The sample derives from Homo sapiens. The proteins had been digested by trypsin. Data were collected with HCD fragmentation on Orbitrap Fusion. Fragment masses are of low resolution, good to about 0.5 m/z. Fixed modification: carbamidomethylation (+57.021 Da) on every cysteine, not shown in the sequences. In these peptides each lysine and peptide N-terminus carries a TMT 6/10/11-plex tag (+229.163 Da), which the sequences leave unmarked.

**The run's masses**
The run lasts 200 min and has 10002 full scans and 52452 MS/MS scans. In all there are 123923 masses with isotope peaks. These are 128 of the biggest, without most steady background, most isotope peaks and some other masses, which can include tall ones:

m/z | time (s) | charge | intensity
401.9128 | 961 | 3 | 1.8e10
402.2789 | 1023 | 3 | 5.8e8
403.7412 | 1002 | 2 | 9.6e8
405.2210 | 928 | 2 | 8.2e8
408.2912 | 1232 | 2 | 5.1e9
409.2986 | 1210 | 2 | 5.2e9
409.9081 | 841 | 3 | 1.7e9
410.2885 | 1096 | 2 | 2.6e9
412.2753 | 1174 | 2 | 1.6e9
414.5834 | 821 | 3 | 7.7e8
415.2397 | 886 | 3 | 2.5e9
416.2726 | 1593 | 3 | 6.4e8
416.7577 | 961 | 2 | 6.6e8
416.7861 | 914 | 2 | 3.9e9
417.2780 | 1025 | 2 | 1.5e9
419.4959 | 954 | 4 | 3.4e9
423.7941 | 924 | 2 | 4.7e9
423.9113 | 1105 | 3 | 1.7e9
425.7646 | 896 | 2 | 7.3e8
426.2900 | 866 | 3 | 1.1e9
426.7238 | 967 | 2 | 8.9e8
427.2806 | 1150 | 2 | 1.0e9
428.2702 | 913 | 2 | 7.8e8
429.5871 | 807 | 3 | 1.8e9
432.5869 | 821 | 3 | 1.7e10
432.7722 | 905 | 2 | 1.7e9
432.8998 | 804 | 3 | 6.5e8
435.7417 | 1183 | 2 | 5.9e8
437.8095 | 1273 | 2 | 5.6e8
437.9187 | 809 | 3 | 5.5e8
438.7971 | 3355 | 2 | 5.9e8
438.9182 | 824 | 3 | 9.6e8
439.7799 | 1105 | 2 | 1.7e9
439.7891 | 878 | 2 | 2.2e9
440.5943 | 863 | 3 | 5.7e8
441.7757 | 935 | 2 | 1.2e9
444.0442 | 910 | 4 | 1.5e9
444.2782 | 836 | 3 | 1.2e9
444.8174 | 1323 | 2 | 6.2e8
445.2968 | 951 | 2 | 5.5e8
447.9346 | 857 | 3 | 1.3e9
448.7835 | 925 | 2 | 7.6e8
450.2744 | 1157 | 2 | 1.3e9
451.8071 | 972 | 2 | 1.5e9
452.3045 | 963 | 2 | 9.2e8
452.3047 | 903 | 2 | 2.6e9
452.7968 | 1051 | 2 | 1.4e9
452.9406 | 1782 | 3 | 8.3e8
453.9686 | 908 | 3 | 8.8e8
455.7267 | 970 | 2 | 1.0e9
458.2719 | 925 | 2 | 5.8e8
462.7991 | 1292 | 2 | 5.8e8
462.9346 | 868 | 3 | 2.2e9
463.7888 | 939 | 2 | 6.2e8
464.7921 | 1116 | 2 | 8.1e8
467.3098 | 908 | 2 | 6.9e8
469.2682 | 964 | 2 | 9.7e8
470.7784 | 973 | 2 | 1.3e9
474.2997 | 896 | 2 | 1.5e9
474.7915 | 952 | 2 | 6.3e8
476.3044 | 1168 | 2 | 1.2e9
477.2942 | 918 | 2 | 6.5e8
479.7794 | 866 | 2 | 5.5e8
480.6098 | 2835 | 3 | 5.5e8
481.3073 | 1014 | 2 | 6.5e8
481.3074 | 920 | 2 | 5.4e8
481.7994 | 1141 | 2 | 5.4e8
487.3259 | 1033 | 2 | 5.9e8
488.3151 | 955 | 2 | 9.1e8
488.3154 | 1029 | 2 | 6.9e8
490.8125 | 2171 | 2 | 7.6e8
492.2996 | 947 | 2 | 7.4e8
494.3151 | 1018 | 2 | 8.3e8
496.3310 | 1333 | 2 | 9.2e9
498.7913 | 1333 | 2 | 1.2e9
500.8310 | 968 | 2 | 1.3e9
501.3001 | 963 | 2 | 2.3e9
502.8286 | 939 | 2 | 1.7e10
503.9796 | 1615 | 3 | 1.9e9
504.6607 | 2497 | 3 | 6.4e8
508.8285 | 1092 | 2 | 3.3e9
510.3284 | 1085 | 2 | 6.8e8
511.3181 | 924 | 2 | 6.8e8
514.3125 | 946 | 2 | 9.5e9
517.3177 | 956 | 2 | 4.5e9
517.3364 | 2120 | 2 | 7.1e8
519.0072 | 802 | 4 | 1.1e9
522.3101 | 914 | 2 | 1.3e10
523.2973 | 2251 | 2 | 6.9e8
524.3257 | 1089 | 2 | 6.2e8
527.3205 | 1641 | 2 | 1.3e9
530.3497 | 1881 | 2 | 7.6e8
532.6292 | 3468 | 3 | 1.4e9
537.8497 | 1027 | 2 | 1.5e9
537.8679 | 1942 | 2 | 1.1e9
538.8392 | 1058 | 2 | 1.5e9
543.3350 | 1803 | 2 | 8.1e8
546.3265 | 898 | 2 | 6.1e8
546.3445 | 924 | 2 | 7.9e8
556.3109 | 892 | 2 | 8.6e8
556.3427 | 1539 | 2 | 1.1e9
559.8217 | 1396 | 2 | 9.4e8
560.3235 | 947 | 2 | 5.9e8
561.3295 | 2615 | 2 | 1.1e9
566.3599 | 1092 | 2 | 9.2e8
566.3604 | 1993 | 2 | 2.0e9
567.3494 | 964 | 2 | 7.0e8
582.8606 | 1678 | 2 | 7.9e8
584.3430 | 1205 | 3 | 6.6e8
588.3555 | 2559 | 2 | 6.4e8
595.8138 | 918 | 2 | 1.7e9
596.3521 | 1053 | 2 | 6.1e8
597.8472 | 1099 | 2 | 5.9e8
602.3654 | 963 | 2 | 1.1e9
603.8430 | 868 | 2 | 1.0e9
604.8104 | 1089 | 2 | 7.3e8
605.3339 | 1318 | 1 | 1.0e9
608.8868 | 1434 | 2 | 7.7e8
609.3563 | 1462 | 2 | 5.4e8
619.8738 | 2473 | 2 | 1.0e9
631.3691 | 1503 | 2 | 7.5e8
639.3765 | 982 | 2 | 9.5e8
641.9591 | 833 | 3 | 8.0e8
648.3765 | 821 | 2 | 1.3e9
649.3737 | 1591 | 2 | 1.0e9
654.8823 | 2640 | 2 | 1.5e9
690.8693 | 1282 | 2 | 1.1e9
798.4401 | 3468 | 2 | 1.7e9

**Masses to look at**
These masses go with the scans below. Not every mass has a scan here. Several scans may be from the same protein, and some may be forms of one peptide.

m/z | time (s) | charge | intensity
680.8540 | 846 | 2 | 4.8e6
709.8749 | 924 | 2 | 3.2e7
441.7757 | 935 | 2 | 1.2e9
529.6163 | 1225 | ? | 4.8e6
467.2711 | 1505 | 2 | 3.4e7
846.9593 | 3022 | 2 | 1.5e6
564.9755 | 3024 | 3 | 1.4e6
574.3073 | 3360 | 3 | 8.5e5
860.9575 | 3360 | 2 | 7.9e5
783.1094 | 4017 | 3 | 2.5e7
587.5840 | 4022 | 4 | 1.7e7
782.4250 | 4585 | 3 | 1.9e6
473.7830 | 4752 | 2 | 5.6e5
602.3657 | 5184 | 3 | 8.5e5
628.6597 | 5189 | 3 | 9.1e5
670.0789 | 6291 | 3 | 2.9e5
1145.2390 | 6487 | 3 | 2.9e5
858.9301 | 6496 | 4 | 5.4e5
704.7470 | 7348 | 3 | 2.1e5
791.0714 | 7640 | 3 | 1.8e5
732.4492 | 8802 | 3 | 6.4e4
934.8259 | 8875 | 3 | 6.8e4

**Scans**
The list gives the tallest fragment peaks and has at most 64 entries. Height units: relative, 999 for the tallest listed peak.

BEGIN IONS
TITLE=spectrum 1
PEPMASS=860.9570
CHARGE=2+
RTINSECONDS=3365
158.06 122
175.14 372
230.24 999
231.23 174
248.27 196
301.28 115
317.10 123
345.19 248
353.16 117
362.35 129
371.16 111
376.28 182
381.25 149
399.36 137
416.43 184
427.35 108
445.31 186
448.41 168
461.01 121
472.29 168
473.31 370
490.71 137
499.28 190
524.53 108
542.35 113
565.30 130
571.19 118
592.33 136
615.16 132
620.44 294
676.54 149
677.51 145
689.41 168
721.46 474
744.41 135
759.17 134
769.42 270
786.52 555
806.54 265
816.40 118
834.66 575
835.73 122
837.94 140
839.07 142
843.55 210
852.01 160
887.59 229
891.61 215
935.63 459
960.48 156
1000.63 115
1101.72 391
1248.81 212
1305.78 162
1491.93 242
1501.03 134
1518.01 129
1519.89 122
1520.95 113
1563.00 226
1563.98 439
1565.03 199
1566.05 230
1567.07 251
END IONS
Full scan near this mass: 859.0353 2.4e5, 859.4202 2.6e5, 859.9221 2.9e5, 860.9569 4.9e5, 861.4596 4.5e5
Call: S(+27.99)QFTITPGSEQIR [fairly confident]
From: Aconitate hydratase, mitochondrial (ACO2, Q99798)
Labelled peaks: {"y(1)": 175.14, "y(3)": 416.43, "y(6)": 689.41, "y(7)": 786.52, "y(8)": 887.59, "y(9)": 1000.63, "y(10)": 1101.72, "y(11)": 1248.81, "b(2)": 473.31, "b(3)": 620.44, "b(4)": 721.46, "b(5)": 834.66, "b(6)": 935.63, "b(10)": 1305.78, "y(3)-NH3": 399.36, "a(2)": 445.31, "a(5)": 806.54, "b(1) or y(6) 2+": 345.19, "p-H2O 2+": 852.01, "b(5) isotope": 835.73}

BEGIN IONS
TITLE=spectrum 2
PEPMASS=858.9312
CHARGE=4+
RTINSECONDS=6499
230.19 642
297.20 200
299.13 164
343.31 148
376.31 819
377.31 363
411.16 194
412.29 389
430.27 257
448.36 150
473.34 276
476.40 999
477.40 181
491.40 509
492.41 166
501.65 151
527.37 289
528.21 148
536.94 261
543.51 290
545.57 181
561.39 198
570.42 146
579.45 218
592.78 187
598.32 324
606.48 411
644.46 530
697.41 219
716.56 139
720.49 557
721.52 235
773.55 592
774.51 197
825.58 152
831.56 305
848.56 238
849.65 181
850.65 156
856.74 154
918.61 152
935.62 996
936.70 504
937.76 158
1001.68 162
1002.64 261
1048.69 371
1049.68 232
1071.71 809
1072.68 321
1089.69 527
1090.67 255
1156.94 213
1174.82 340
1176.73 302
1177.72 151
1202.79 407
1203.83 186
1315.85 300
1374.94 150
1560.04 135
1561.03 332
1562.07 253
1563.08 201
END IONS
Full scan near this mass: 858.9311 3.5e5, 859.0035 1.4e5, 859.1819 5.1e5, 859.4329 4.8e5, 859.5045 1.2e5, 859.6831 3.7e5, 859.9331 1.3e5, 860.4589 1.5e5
Call: FVPAENDSILMNPAQDGEVQLSQNDDK [confident]
From: TP53-binding protein 1 (TP53BP1, Q12888)
Labelled peaks: {"y(1)": 376.31, "y(2)": 491.40, "y(3)": 606.48, "y(4)": 720.49, "y(5)": 848.56, "y(6)": 935.62, "y(7)": 1048.69, "y(8)": 1176.73, "b(2)": 476.40, "b(4)": 644.46, "b(5)": 773.55, "b(7)": 1002.64, "b(8)": 1089.69, "b(9)": 1202.79, "b(10)": 1315.85, "b(12)": 1561.03, "y(2)-H2O": 473.34, "y(5)-NH3": 831.56, "y(6)-NH3": 918.61, "a(2)": 448.36, "a(3) or b(8) 2+": 545.57, "b(2) isotope": 477.40, "y(2) isotope": 492.41, "y(4) isotope": 721.52, "b(5) isotope": 774.51, "y(6) isotope": 936.70, "y(7) isotope": 1049.68, "b(8) isotope": 1090.67, "y(8) isotope": 1177.72, "b(9) isotope": 1203.83, "b(12) isotope": 1562.07}

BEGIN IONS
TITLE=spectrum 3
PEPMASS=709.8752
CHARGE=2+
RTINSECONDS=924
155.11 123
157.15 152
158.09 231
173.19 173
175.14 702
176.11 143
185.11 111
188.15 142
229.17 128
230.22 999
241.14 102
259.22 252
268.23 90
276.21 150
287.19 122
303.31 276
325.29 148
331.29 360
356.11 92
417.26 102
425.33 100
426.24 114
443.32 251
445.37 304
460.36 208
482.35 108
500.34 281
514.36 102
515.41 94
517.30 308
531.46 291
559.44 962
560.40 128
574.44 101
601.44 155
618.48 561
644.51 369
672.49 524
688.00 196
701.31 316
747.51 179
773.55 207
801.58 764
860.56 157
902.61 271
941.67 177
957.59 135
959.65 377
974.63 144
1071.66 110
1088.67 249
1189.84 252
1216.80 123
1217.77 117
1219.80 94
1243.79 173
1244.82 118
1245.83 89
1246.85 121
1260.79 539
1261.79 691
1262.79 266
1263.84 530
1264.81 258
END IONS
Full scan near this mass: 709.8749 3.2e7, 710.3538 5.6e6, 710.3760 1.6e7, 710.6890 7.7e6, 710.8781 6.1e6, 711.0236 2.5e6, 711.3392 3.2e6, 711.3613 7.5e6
Call: TNNLETGPSTR [confident]
From: Villin-1 (VIL1, P09327)
Labelled peaks: {"y(1)": 175.14, "y(2)": 276.21, "y(4)": 460.36, "y(5)": 517.30, "y(6)": 618.48, "y(7)": 747.51, "y(8)": 860.56, "y(9)": 974.63, "y(10)": 1088.67, "b(1)": 331.29, "b(2)": 445.37, "b(3)": 559.44, "b(4)": 672.49, "b(5)": 801.58, "b(6)": 902.61, "b(7)": 959.65, "y(1)-H2O": 157.15, "y(4)-NH3": 443.32, "y(5)-NH3": 500.34, "y(6)-NH3": 601.44, "y(9)-NH3": 957.59, "y(10)-NH3": 1071.66, "b(7)-H2O": 941.67, "a(1)": 303.31, "a(3)": 531.46, "a(4)": 644.51, "a(5)": 773.55, "a(10)": 1216.80, "y(2)-NH3 or y(5) 2+": 259.22, "p-H2O 2+": 701.31, "b(3) isotope": 560.40}

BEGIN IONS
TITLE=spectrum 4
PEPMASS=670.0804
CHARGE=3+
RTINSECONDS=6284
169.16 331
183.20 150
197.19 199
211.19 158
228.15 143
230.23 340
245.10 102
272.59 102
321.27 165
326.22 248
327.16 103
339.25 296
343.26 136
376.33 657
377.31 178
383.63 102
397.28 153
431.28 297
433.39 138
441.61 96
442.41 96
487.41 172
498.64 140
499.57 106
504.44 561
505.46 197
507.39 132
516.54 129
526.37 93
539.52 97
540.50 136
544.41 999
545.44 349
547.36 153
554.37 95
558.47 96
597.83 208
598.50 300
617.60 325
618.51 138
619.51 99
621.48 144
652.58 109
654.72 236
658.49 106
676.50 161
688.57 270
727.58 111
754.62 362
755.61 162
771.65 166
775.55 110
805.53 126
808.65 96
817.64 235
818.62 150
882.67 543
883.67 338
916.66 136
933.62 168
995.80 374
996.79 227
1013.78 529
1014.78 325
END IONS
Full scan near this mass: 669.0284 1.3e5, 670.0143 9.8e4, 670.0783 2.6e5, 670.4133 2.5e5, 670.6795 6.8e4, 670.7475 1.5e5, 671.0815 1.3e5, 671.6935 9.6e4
Call: NSIPLQLPVEALQK [confident]
From: F-box/LRR-repeat protein 6 (FBXL6, Q8N531)
Labelled peaks: {"y(1)": 376.33, "y(2)": 504.44, "y(3)": 617.60, "y(4)": 688.57, "y(5)": 817.64, "y(6)": 916.66, "y(7)": 1013.78, "y(7) 2+": 507.39, "b(3)": 544.41, "b(5)": 754.62, "b(6)": 882.67, "b(7)": 995.80, "y(2)-NH3": 487.41, "a(3)": 516.54, "b(7) 2+ or y(7)-H2O 2+": 498.64, "y(1) isotope": 377.31, "y(2) isotope": 505.46, "b(3) isotope": 545.44, "y(3) isotope": 618.51, "b(5) isotope": 755.61, "y(5) isotope": 818.62, "b(6) isotope": 883.67, "b(7) isotope": 996.79, "y(7) isotope": 1014.78}

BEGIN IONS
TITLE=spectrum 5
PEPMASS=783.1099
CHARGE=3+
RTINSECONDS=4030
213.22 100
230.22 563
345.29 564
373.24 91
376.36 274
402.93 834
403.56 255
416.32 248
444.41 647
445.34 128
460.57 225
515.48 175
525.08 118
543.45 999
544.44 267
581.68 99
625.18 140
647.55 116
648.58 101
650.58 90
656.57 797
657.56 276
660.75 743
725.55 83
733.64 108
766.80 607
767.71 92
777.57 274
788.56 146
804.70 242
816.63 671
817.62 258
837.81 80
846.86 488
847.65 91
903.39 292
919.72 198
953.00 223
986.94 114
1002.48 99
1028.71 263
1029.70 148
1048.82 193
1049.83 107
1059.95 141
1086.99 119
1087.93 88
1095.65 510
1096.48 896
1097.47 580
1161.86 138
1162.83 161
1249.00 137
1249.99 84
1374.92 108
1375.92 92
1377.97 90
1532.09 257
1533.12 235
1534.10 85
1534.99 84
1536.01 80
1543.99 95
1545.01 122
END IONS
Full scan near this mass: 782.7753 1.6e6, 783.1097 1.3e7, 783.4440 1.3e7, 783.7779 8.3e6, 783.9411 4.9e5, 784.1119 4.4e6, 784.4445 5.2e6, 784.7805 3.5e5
Call: DVVICPDASLEDAKK [confident]
From: Parkinson disease protein 7 (PARK7, Q99497)
Labelled peaks: {"y(1)": 376.36, "y(2)": 733.64, "y(3)": 804.70, "y(3) 2+": 402.93, "y(4)": 919.72, "y(4) 2+": 460.57, "y(5)": 1048.82, "y(5) 2+": 525.08, "y(6)": 1161.86, "y(6) 2+": 581.68, "y(7)": 1249.00, "y(7) 2+": 625.18, "y(8) 2+": 660.75, "y(10)": 1532.09, "y(10) 2+": 766.80, "y(11) 2+": 846.86, "y(12) 2+": 903.39, "y(13) 2+": 953.00, "y(14) 2+": 1002.48, "b(1)": 345.29, "b(2)": 444.41, "b(3)": 543.45, "b(4)": 656.57, "b(5)": 816.63, "b(7)": 1028.71, "b(10) 2+": 650.58, "b(12)": 1543.99, "b(14) 2+": 986.94, "y(11)-H2O 2+": 837.81, "a(2)": 416.32, "a(3)": 515.48, "a(5)": 788.56, "p-H2O 3+": 777.57, "b(2) isotope": 445.34, "b(3) isotope": 544.44, "b(4) isotope": 657.56, "b(5) isotope": 817.62, "b(7) isotope": 1029.70, "y(5) isotope": 1049.83, "y(7) isotope": 1249.99, "y(10) isotope": 1533.12}

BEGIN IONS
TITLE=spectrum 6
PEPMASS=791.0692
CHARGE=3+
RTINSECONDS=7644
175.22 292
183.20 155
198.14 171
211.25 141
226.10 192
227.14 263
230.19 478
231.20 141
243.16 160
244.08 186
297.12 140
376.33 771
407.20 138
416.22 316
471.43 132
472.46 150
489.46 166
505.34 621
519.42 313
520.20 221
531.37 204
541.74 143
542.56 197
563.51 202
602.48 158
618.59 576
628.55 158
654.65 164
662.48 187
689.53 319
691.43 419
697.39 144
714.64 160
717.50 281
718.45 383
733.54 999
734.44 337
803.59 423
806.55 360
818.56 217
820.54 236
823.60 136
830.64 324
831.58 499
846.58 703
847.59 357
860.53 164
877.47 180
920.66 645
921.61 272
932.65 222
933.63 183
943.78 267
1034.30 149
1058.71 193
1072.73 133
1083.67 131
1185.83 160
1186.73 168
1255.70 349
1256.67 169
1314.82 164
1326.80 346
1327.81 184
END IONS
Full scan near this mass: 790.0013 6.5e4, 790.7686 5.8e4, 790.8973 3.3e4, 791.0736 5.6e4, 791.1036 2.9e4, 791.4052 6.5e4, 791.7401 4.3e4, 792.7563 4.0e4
Call: WFQDNYGDAIENALEK [confident]
From: Serine/threonine-protein kinase SMG1 (SMG1, Q96Q15)
Labelled peaks: {"y(1)": 376.33, "y(2)": 505.34, "y(3)": 618.59, "y(4)": 689.53, "y(5)": 803.59, "y(6)": 932.65, "b(1)": 416.22, "b(2)": 563.51, "b(3)": 691.43, "b(4)": 806.55, "b(5)": 920.66, "b(6)": 1083.67, "b(8)": 1255.70, "b(8) 2+": 628.55, "b(9)": 1326.80, "b(13) 2+": 877.47, "y(11)-H2O 2+": 717.50, "b(5) isotope": 921.61, "b(8) isotope": 1256.67, "b(9) isotope": 1327.81}

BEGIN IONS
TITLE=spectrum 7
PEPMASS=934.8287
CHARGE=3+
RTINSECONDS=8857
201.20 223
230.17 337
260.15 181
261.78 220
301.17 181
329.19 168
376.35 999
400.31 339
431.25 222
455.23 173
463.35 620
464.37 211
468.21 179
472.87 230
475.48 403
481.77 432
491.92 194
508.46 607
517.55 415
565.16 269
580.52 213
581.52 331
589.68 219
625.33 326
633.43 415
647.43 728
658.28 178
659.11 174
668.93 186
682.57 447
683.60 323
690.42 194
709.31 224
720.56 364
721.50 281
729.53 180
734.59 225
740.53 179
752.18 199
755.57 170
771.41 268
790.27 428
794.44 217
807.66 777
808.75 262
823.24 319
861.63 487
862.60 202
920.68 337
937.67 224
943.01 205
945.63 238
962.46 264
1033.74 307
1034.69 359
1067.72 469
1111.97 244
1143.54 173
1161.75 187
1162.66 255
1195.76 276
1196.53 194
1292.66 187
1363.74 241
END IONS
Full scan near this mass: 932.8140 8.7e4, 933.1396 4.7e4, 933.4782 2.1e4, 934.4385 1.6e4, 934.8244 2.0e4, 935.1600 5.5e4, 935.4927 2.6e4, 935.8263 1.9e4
Call: VAM(+15.99)QDATAQMAMLQFISSGLSK [confident]
From: Aconitate hydratase, mitochondrial (ACO2, Q99798)
Labelled peaks: {"y(1)": 376.35, "y(2)": 463.35, "y(4)": 633.43, "y(5)": 720.56, "y(6)": 807.66, "y(7)": 920.68, "y(8)": 1067.72, "y(9)": 1195.76, "b(2)": 400.31, "b(6)": 861.63, "b(7)": 962.46, "b(9) 2+": 581.52, "b(10)": 1292.66, "b(11)": 1363.74, "b(11) 2+": 682.57, "b(9) or b(20)-H2O 2+": 1161.75, "y(2) isotope": 464.37, "y(6) isotope": 808.75, "b(6) isotope": 862.60}

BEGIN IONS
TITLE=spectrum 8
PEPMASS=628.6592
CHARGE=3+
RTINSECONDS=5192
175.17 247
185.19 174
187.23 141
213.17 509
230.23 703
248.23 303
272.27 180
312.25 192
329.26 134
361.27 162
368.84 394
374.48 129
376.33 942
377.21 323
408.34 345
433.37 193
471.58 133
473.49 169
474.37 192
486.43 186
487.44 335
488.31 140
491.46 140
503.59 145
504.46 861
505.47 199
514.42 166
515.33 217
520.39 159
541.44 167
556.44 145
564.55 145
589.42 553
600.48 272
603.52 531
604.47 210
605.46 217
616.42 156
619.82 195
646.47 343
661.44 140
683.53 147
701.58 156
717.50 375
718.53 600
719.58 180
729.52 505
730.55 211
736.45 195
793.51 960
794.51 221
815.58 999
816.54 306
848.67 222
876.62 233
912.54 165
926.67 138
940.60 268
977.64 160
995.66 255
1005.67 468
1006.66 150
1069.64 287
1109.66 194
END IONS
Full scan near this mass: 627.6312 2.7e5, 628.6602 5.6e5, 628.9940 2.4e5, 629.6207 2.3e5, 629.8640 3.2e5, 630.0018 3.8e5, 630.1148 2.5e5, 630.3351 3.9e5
Call: MIDM(+15.99)GFEPDVQK [fairly confident]; else M(+15.99)IDMGFEPDVQK [doubtful]
From: Probable ATP-dependent RNA helicase DDX23 (DDX23, Q9BUQ8)
Labelled peaks for the first candidate: {"y(1)": 376.33, "y(2)": 504.46, "y(3)": 603.52, "y(4)": 718.53, "y(5)": 815.58, "y(5) 2+": 408.34, "b(1)": 361.27, "b(2)": 474.37, "b(3)": 589.42, "b(4)": 736.45, "b(5)": 793.51, "b(6)": 940.60, "b(7)": 1069.64, "y(2)-H2O": 486.43, "y(2)-NH3": 487.44, "y(1) isotope": 377.21, "y(2)-NH3 isotope": 488.31, "y(2) isotope": 505.47, "y(3) isotope": 604.47, "y(4) isotope": 719.58, "b(5) isotope": 794.51, "y(5) isotope": 816.54}

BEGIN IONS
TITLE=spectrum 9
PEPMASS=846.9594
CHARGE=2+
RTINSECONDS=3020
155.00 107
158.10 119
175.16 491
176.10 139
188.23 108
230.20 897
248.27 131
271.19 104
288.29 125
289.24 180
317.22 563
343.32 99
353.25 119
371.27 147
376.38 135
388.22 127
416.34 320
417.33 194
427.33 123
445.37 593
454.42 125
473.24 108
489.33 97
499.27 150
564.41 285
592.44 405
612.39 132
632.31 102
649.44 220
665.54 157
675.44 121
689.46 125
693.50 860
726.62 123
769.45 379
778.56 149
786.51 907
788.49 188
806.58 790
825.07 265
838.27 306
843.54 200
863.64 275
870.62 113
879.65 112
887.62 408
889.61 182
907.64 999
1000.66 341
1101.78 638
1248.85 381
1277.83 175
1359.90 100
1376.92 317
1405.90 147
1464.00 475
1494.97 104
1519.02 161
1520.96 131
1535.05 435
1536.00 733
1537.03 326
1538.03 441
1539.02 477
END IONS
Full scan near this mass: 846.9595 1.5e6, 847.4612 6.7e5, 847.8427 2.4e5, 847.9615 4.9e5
Compared with scan 1, this peptide measures about 28.00 Da lighter. The peaks in common include scan 1's y(1), y(3), y(6), y(7), y(8), y(9), y(10) and y(11). Moved by the same mass: scan 1's b(2) to 445.37, b(3) to 592.44, b(4) to 693.50, b(5) to 806.58, b(6) to 907.64.
Call: SQFTITPGSEQIR [confident]
From: Aconitate hydratase, mitochondrial (ACO2, Q99798)
Labelled peaks: {"y(1)": 175.16, "y(2)": 288.29, "y(3)": 416.34, "y(5)": 632.31, "y(6)": 689.46, "y(7)": 786.51, "y(8)": 887.62, "y(9)": 1000.66, "y(10)": 1101.78, "y(11)": 1248.85, "y(12)": 1376.92, "b(1)": 317.22, "b(2)": 445.37, "b(3)": 592.44, "b(4)": 693.50, "b(5)": 806.58, "b(6)": 907.64, "b(10)": 1277.83, "b(11)": 1405.90, "b(12)": 1519.02, "y(2)-NH3": 271.19, "y(7)-NH3": 769.45, "y(8)-NH3": 870.62, "y(12)-NH3": 1359.90, "b(2)-H2O": 427.33, "b(4)-H2O": 675.44, "b(5)-H2O": 788.49, "b(6)-H2O": 889.61, "a(1)": 289.24, "a(3)": 564.41, "a(4)": 665.54, "a(5)": 778.56, "a(6)": 879.65, "p-H2O 2+": 838.27}

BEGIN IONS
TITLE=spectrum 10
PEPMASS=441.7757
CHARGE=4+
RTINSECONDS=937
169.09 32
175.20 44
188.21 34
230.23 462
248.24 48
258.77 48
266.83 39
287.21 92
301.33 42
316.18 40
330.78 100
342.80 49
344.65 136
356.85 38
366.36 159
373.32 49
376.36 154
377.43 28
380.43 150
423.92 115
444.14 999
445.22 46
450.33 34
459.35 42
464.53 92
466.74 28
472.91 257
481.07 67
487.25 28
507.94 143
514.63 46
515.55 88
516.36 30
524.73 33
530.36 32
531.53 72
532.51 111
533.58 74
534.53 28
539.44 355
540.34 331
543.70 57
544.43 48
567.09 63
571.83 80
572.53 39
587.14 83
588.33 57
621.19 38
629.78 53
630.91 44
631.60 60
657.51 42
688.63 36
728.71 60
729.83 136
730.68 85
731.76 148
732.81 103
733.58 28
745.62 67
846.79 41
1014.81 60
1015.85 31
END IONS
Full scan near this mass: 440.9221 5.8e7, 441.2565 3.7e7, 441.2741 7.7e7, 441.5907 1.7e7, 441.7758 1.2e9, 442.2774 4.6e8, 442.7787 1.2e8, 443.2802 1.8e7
Call: no peptide assigned

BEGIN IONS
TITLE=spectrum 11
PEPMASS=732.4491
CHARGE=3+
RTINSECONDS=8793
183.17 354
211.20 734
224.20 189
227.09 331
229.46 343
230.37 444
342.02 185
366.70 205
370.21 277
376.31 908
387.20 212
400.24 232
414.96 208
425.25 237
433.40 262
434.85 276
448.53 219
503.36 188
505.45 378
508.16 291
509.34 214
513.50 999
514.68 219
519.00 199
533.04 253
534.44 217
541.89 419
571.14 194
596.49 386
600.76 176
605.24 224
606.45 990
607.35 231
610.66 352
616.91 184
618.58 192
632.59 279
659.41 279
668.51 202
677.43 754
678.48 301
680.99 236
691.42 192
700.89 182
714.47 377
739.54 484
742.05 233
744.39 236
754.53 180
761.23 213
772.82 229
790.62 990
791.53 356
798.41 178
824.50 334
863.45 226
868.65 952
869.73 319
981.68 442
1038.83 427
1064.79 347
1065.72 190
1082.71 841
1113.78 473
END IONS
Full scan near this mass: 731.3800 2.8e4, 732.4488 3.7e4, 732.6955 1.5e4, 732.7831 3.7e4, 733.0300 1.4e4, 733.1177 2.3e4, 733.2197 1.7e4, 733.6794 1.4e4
Call: GLLPEELTPLILATQ(+0.98)K [confident]
From: Electron transfer flavoprotein subunit alpha, mitochondrial (ETFA, P13804)
Labelled peaks: {"y(1)": 376.31, "y(2)": 505.45, "y(3)": 606.45, "y(4)": 677.43, "y(5)": 790.62, "y(8)": 1113.78, "b(2)": 400.24, "b(3)": 513.50, "b(5)": 739.54, "b(6)": 868.65, "b(7)": 981.68, "b(8)": 1082.71, "b(8) 2+": 541.89, "b(8)-H2O 2+": 533.04, "b(3) isotope": 514.68, "y(3) isotope": 607.35, "y(4) isotope": 678.48, "y(5) isotope": 791.53, "b(6) isotope": 869.73}

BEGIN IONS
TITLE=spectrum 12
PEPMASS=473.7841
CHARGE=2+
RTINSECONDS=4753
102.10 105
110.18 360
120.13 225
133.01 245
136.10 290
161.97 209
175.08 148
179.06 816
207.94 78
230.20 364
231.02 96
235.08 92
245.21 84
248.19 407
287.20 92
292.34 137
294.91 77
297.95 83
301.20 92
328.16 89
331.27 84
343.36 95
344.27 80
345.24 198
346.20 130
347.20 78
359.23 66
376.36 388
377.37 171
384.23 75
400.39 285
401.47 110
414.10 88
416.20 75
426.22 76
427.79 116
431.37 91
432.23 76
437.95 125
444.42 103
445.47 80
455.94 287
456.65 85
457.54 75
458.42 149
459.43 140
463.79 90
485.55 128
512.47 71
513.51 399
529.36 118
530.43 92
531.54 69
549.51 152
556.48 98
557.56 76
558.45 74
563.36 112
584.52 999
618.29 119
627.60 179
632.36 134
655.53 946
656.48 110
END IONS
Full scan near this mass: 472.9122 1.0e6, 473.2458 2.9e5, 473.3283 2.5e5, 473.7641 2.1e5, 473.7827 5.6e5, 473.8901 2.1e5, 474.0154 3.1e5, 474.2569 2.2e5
Call: GILAAIC [fairly confident]; else GLIAAIC [doubtful]
From: Parkinson disease protein 7 (PARK7, Q99497) (or a close relative)
Labelled peaks for the first candidate: {"y(1)": 179.06, "y(2)": 292.34, "b(1)": 287.20, "b(2)": 400.39, "b(3)": 513.51, "b(4)": 584.52, "b(5)": 655.53, "y(3)-H2O": 345.24, "a(3)": 485.55, "b(2) isotope": 401.47, "b(5) isotope": 656.48}

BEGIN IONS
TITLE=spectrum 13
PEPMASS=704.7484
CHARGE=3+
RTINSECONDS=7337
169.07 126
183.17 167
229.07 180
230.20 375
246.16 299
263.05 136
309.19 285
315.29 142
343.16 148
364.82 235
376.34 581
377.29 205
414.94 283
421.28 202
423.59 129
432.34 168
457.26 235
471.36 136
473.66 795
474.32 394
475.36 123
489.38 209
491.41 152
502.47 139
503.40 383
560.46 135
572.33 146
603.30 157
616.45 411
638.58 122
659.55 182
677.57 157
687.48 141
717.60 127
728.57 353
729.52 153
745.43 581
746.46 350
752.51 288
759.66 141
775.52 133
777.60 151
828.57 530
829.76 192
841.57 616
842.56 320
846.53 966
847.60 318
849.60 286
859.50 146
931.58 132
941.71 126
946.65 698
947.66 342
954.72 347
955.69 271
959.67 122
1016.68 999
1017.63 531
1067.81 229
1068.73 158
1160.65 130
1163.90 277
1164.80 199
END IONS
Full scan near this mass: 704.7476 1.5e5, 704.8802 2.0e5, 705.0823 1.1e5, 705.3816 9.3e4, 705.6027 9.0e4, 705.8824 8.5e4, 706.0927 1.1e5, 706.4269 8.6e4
Call: LCPQLIIVPPNFDK [confident]
From: DNA polymerase kappa (POLK, Q9UBT6)
Labelled peaks: {"y(1)": 376.34, "y(2)": 491.41, "y(3)": 638.58, "y(4)": 752.51, "y(5)": 849.60, "y(6)": 946.65, "b(2)": 503.40, "b(4)": 728.57, "b(5)": 841.57, "b(6)": 954.72, "b(7)": 1067.81, "a(1)": 315.29, "y(1) isotope": 377.29, "b(4) isotope": 729.52, "b(5) isotope": 842.56, "y(6) isotope": 947.66, "b(6) isotope": 955.69, "b(7) isotope": 1068.73}

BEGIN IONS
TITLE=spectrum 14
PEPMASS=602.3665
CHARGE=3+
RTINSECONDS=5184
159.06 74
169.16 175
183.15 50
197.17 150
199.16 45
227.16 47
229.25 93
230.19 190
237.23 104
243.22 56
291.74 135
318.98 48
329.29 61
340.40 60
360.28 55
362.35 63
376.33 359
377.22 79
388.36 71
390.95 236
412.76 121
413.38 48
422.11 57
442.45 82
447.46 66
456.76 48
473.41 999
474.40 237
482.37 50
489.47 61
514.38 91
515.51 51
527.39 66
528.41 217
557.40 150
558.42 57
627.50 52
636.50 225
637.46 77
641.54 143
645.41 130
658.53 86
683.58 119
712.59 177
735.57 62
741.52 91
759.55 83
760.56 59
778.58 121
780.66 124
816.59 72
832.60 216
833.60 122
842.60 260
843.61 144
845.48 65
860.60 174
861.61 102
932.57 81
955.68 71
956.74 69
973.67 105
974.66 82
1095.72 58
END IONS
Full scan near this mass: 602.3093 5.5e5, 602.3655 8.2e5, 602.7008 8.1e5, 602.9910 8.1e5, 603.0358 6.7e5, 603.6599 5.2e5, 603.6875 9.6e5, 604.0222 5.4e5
Call: VIDTTTLPVYPK [confident]
From: Oxysterol-binding protein-related protein 10 (OSBPL10, Q9BXB5)
Labelled peaks: {"y(1)": 376.33, "y(2)": 473.41, "y(2) 2+": 237.23, "y(3)": 636.50, "y(3) 2+": 318.98, "y(4)": 735.57, "y(5)": 832.60, "b(1)": 329.29, "b(2)": 442.45, "b(3)": 557.40, "b(4)": 658.53, "b(5)": 759.55, "b(6)": 860.60, "b(7)": 973.67, "b(5)-H2O": 741.52, "b(6)-H2O": 842.60, "b(7)-H2O": 955.68, "y(1) isotope": 377.22, "y(2) isotope": 474.40, "b(3) isotope": 558.42, "y(3) isotope": 637.46, "y(5) isotope": 833.60, "b(6)-H2O isotope": 843.61, "b(6) isotope": 861.61, "b(7) isotope": 974.66}

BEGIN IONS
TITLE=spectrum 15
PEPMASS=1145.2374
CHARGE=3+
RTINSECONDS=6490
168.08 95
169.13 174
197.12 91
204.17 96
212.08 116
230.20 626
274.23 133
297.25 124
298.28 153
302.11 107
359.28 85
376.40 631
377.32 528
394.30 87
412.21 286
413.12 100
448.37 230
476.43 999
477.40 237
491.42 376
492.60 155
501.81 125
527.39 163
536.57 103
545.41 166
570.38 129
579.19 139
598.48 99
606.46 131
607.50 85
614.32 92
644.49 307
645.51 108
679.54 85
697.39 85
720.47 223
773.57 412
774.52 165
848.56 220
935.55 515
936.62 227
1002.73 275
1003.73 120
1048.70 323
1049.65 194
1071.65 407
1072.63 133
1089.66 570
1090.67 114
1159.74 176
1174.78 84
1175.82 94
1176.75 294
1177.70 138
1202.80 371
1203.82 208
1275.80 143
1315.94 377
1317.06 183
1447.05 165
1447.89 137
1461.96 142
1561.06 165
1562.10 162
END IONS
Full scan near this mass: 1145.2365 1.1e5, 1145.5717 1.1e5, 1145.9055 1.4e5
Call: FVPAENDSILMNPAQDGEVQLSQNDDK with an M+1 precursor [fairly confident]
From: TP53-binding protein 1 (TP53BP1, Q12888)
Labelled peaks: {"y(1)": 376.40, "y(2)": 491.42, "y(3)": 606.46, "y(4)": 720.47, "y(5)": 848.56, "y(6)": 935.55, "y(7)": 1048.70, "y(8)": 1176.75, "y(9)": 1275.80, "y(11)": 1461.96, "b(2)": 476.43, "b(4)": 644.49, "b(5)": 773.57, "b(7)": 1002.73, "b(8)": 1089.66, "b(9)": 1202.80, "b(10)": 1315.94, "b(12)": 1561.06, "y(1)-NH3": 359.28, "y(8)-NH3": 1159.74, "b(8)-H2O": 1071.65, "a(2)": 448.37, "a(9)": 1174.78, "a(3) or b(8) 2+": 545.41, "b(2) isotope": 477.40, "y(2) isotope": 492.60, "b(4) isotope": 645.51, "b(5) isotope": 774.52, "y(6) isotope": 936.62, "b(7) isotope": 1003.73, "y(7) isotope": 1049.65, "b(8) isotope": 1090.67, "y(8) isotope": 1177.70, "b(9) isotope": 1203.82, "b(10) isotope": 1317.06, "b(12) isotope": 1562.10}

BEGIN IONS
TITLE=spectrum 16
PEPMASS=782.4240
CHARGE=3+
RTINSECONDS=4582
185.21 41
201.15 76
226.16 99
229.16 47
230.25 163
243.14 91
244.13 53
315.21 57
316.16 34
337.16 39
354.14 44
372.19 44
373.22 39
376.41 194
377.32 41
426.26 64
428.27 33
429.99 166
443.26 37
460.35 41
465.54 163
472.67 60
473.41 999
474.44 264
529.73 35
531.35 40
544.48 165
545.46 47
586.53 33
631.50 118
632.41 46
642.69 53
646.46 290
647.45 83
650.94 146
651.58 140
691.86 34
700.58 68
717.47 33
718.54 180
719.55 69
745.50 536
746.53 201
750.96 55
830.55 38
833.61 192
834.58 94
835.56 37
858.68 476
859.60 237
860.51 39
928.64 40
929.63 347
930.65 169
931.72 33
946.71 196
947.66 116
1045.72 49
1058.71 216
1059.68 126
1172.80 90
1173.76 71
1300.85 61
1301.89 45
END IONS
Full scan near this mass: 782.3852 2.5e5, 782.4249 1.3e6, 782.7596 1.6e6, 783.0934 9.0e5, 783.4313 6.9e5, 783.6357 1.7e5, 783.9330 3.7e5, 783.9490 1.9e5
Call: TEADVLAENQVLDSSAPK [confident]
From: FMR1-interacting protein NUFIP1 (NUFIP1, Q9UHK0)
Labelled peaks: {"y(1)": 376.41, "y(2)": 473.41, "y(3)": 544.48, "y(4)": 631.50, "y(5)": 718.54, "y(6)": 833.61, "y(7)": 946.71, "y(8)": 1045.72, "b(2)": 460.35, "b(3)": 531.35, "b(4)": 646.46, "b(5)": 745.50, "b(6)": 858.68, "b(6) 2+": 429.99, "b(7)": 929.63, "b(7) 2+": 465.54, "b(8)": 1058.71, "b(9)": 1172.80, "b(10)": 1300.85, "b(10) 2+": 650.94, "a(5)": 717.47, "a(6)": 830.55, "y(1) isotope": 377.32, "y(2) isotope": 474.44, "y(3) isotope": 545.46, "y(4) isotope": 632.41, "b(4) isotope": 647.45, "y(5) isotope": 719.55, "b(5) isotope": 746.53, "y(6) isotope": 834.58, "b(6) isotope": 859.60, "b(7) isotope": 930.65, "y(7) isotope": 947.66, "b(8) isotope": 1059.68, "b(10) isotope": 1301.89}

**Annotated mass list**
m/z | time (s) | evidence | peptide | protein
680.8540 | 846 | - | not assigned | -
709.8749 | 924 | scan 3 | TNNLETGPSTR | VIL1
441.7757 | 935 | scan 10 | not assigned | -
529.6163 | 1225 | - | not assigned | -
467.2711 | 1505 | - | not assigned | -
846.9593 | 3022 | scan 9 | SQFTITPGSEQIR | ACO2
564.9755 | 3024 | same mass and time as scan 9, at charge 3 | SQFTITPGSEQIR | ACO2
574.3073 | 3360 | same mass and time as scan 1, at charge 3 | S(+27.99)QFTITPGSEQIR | ACO2
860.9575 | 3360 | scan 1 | S(+27.99)QFTITPGSEQIR | ACO2
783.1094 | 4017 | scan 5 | DVVICPDASLEDAKK | PARK7
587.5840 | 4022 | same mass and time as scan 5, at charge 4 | DVVICPDASLEDAKK | PARK7
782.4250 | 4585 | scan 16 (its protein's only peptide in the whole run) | TEADVLAENQVLDSSAPK | NUFIP1 (rests on one peptide)
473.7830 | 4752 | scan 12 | GILAAIC | PARK7 (or a close relative)
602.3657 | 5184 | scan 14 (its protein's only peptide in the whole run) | VIDTTTLPVYPK | OSBPL10 (rests on one peptide)
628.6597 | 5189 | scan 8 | MIDM(+15.99)GFEPDVQK (site uncertain) | DDX23
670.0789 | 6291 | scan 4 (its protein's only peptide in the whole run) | NSIPLQLPVEALQK | FBXL6 (rests on one peptide)
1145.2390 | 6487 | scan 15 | FVPAENDSILMNPAQDGEVQLSQNDDK with an M+1 precursor | TP53BP1
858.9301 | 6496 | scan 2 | FVPAENDSILMNPAQDGEVQLSQNDDK | TP53BP1
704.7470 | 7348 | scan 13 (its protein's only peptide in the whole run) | LCPQLIIVPPNFDK | POLK (rests on one peptide)
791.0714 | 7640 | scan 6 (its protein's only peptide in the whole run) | WFQDNYGDAIENALEK | SMG1 (rests on one peptide)
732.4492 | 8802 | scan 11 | GLLPEELTPLILATQ(+0.98)K | ETFA
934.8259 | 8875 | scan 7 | VAM(+15.99)QDATAQMAMLQFISSGLSK | ACO2

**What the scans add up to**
- Scans 1, 7 and 9: 2 peptides of Aconitate hydratase, mitochondrial (ACO2, Q99798). These scans cover residues 96-117 and 412-424 of its 780 residues.
- Scans 5 and 12: 2 peptides of Parkinson disease protein 7 (PARK7, Q99497). These scans cover residues 49-63 and 100-106 of its 189 residues. 1 of the peptides could also come from a close relative.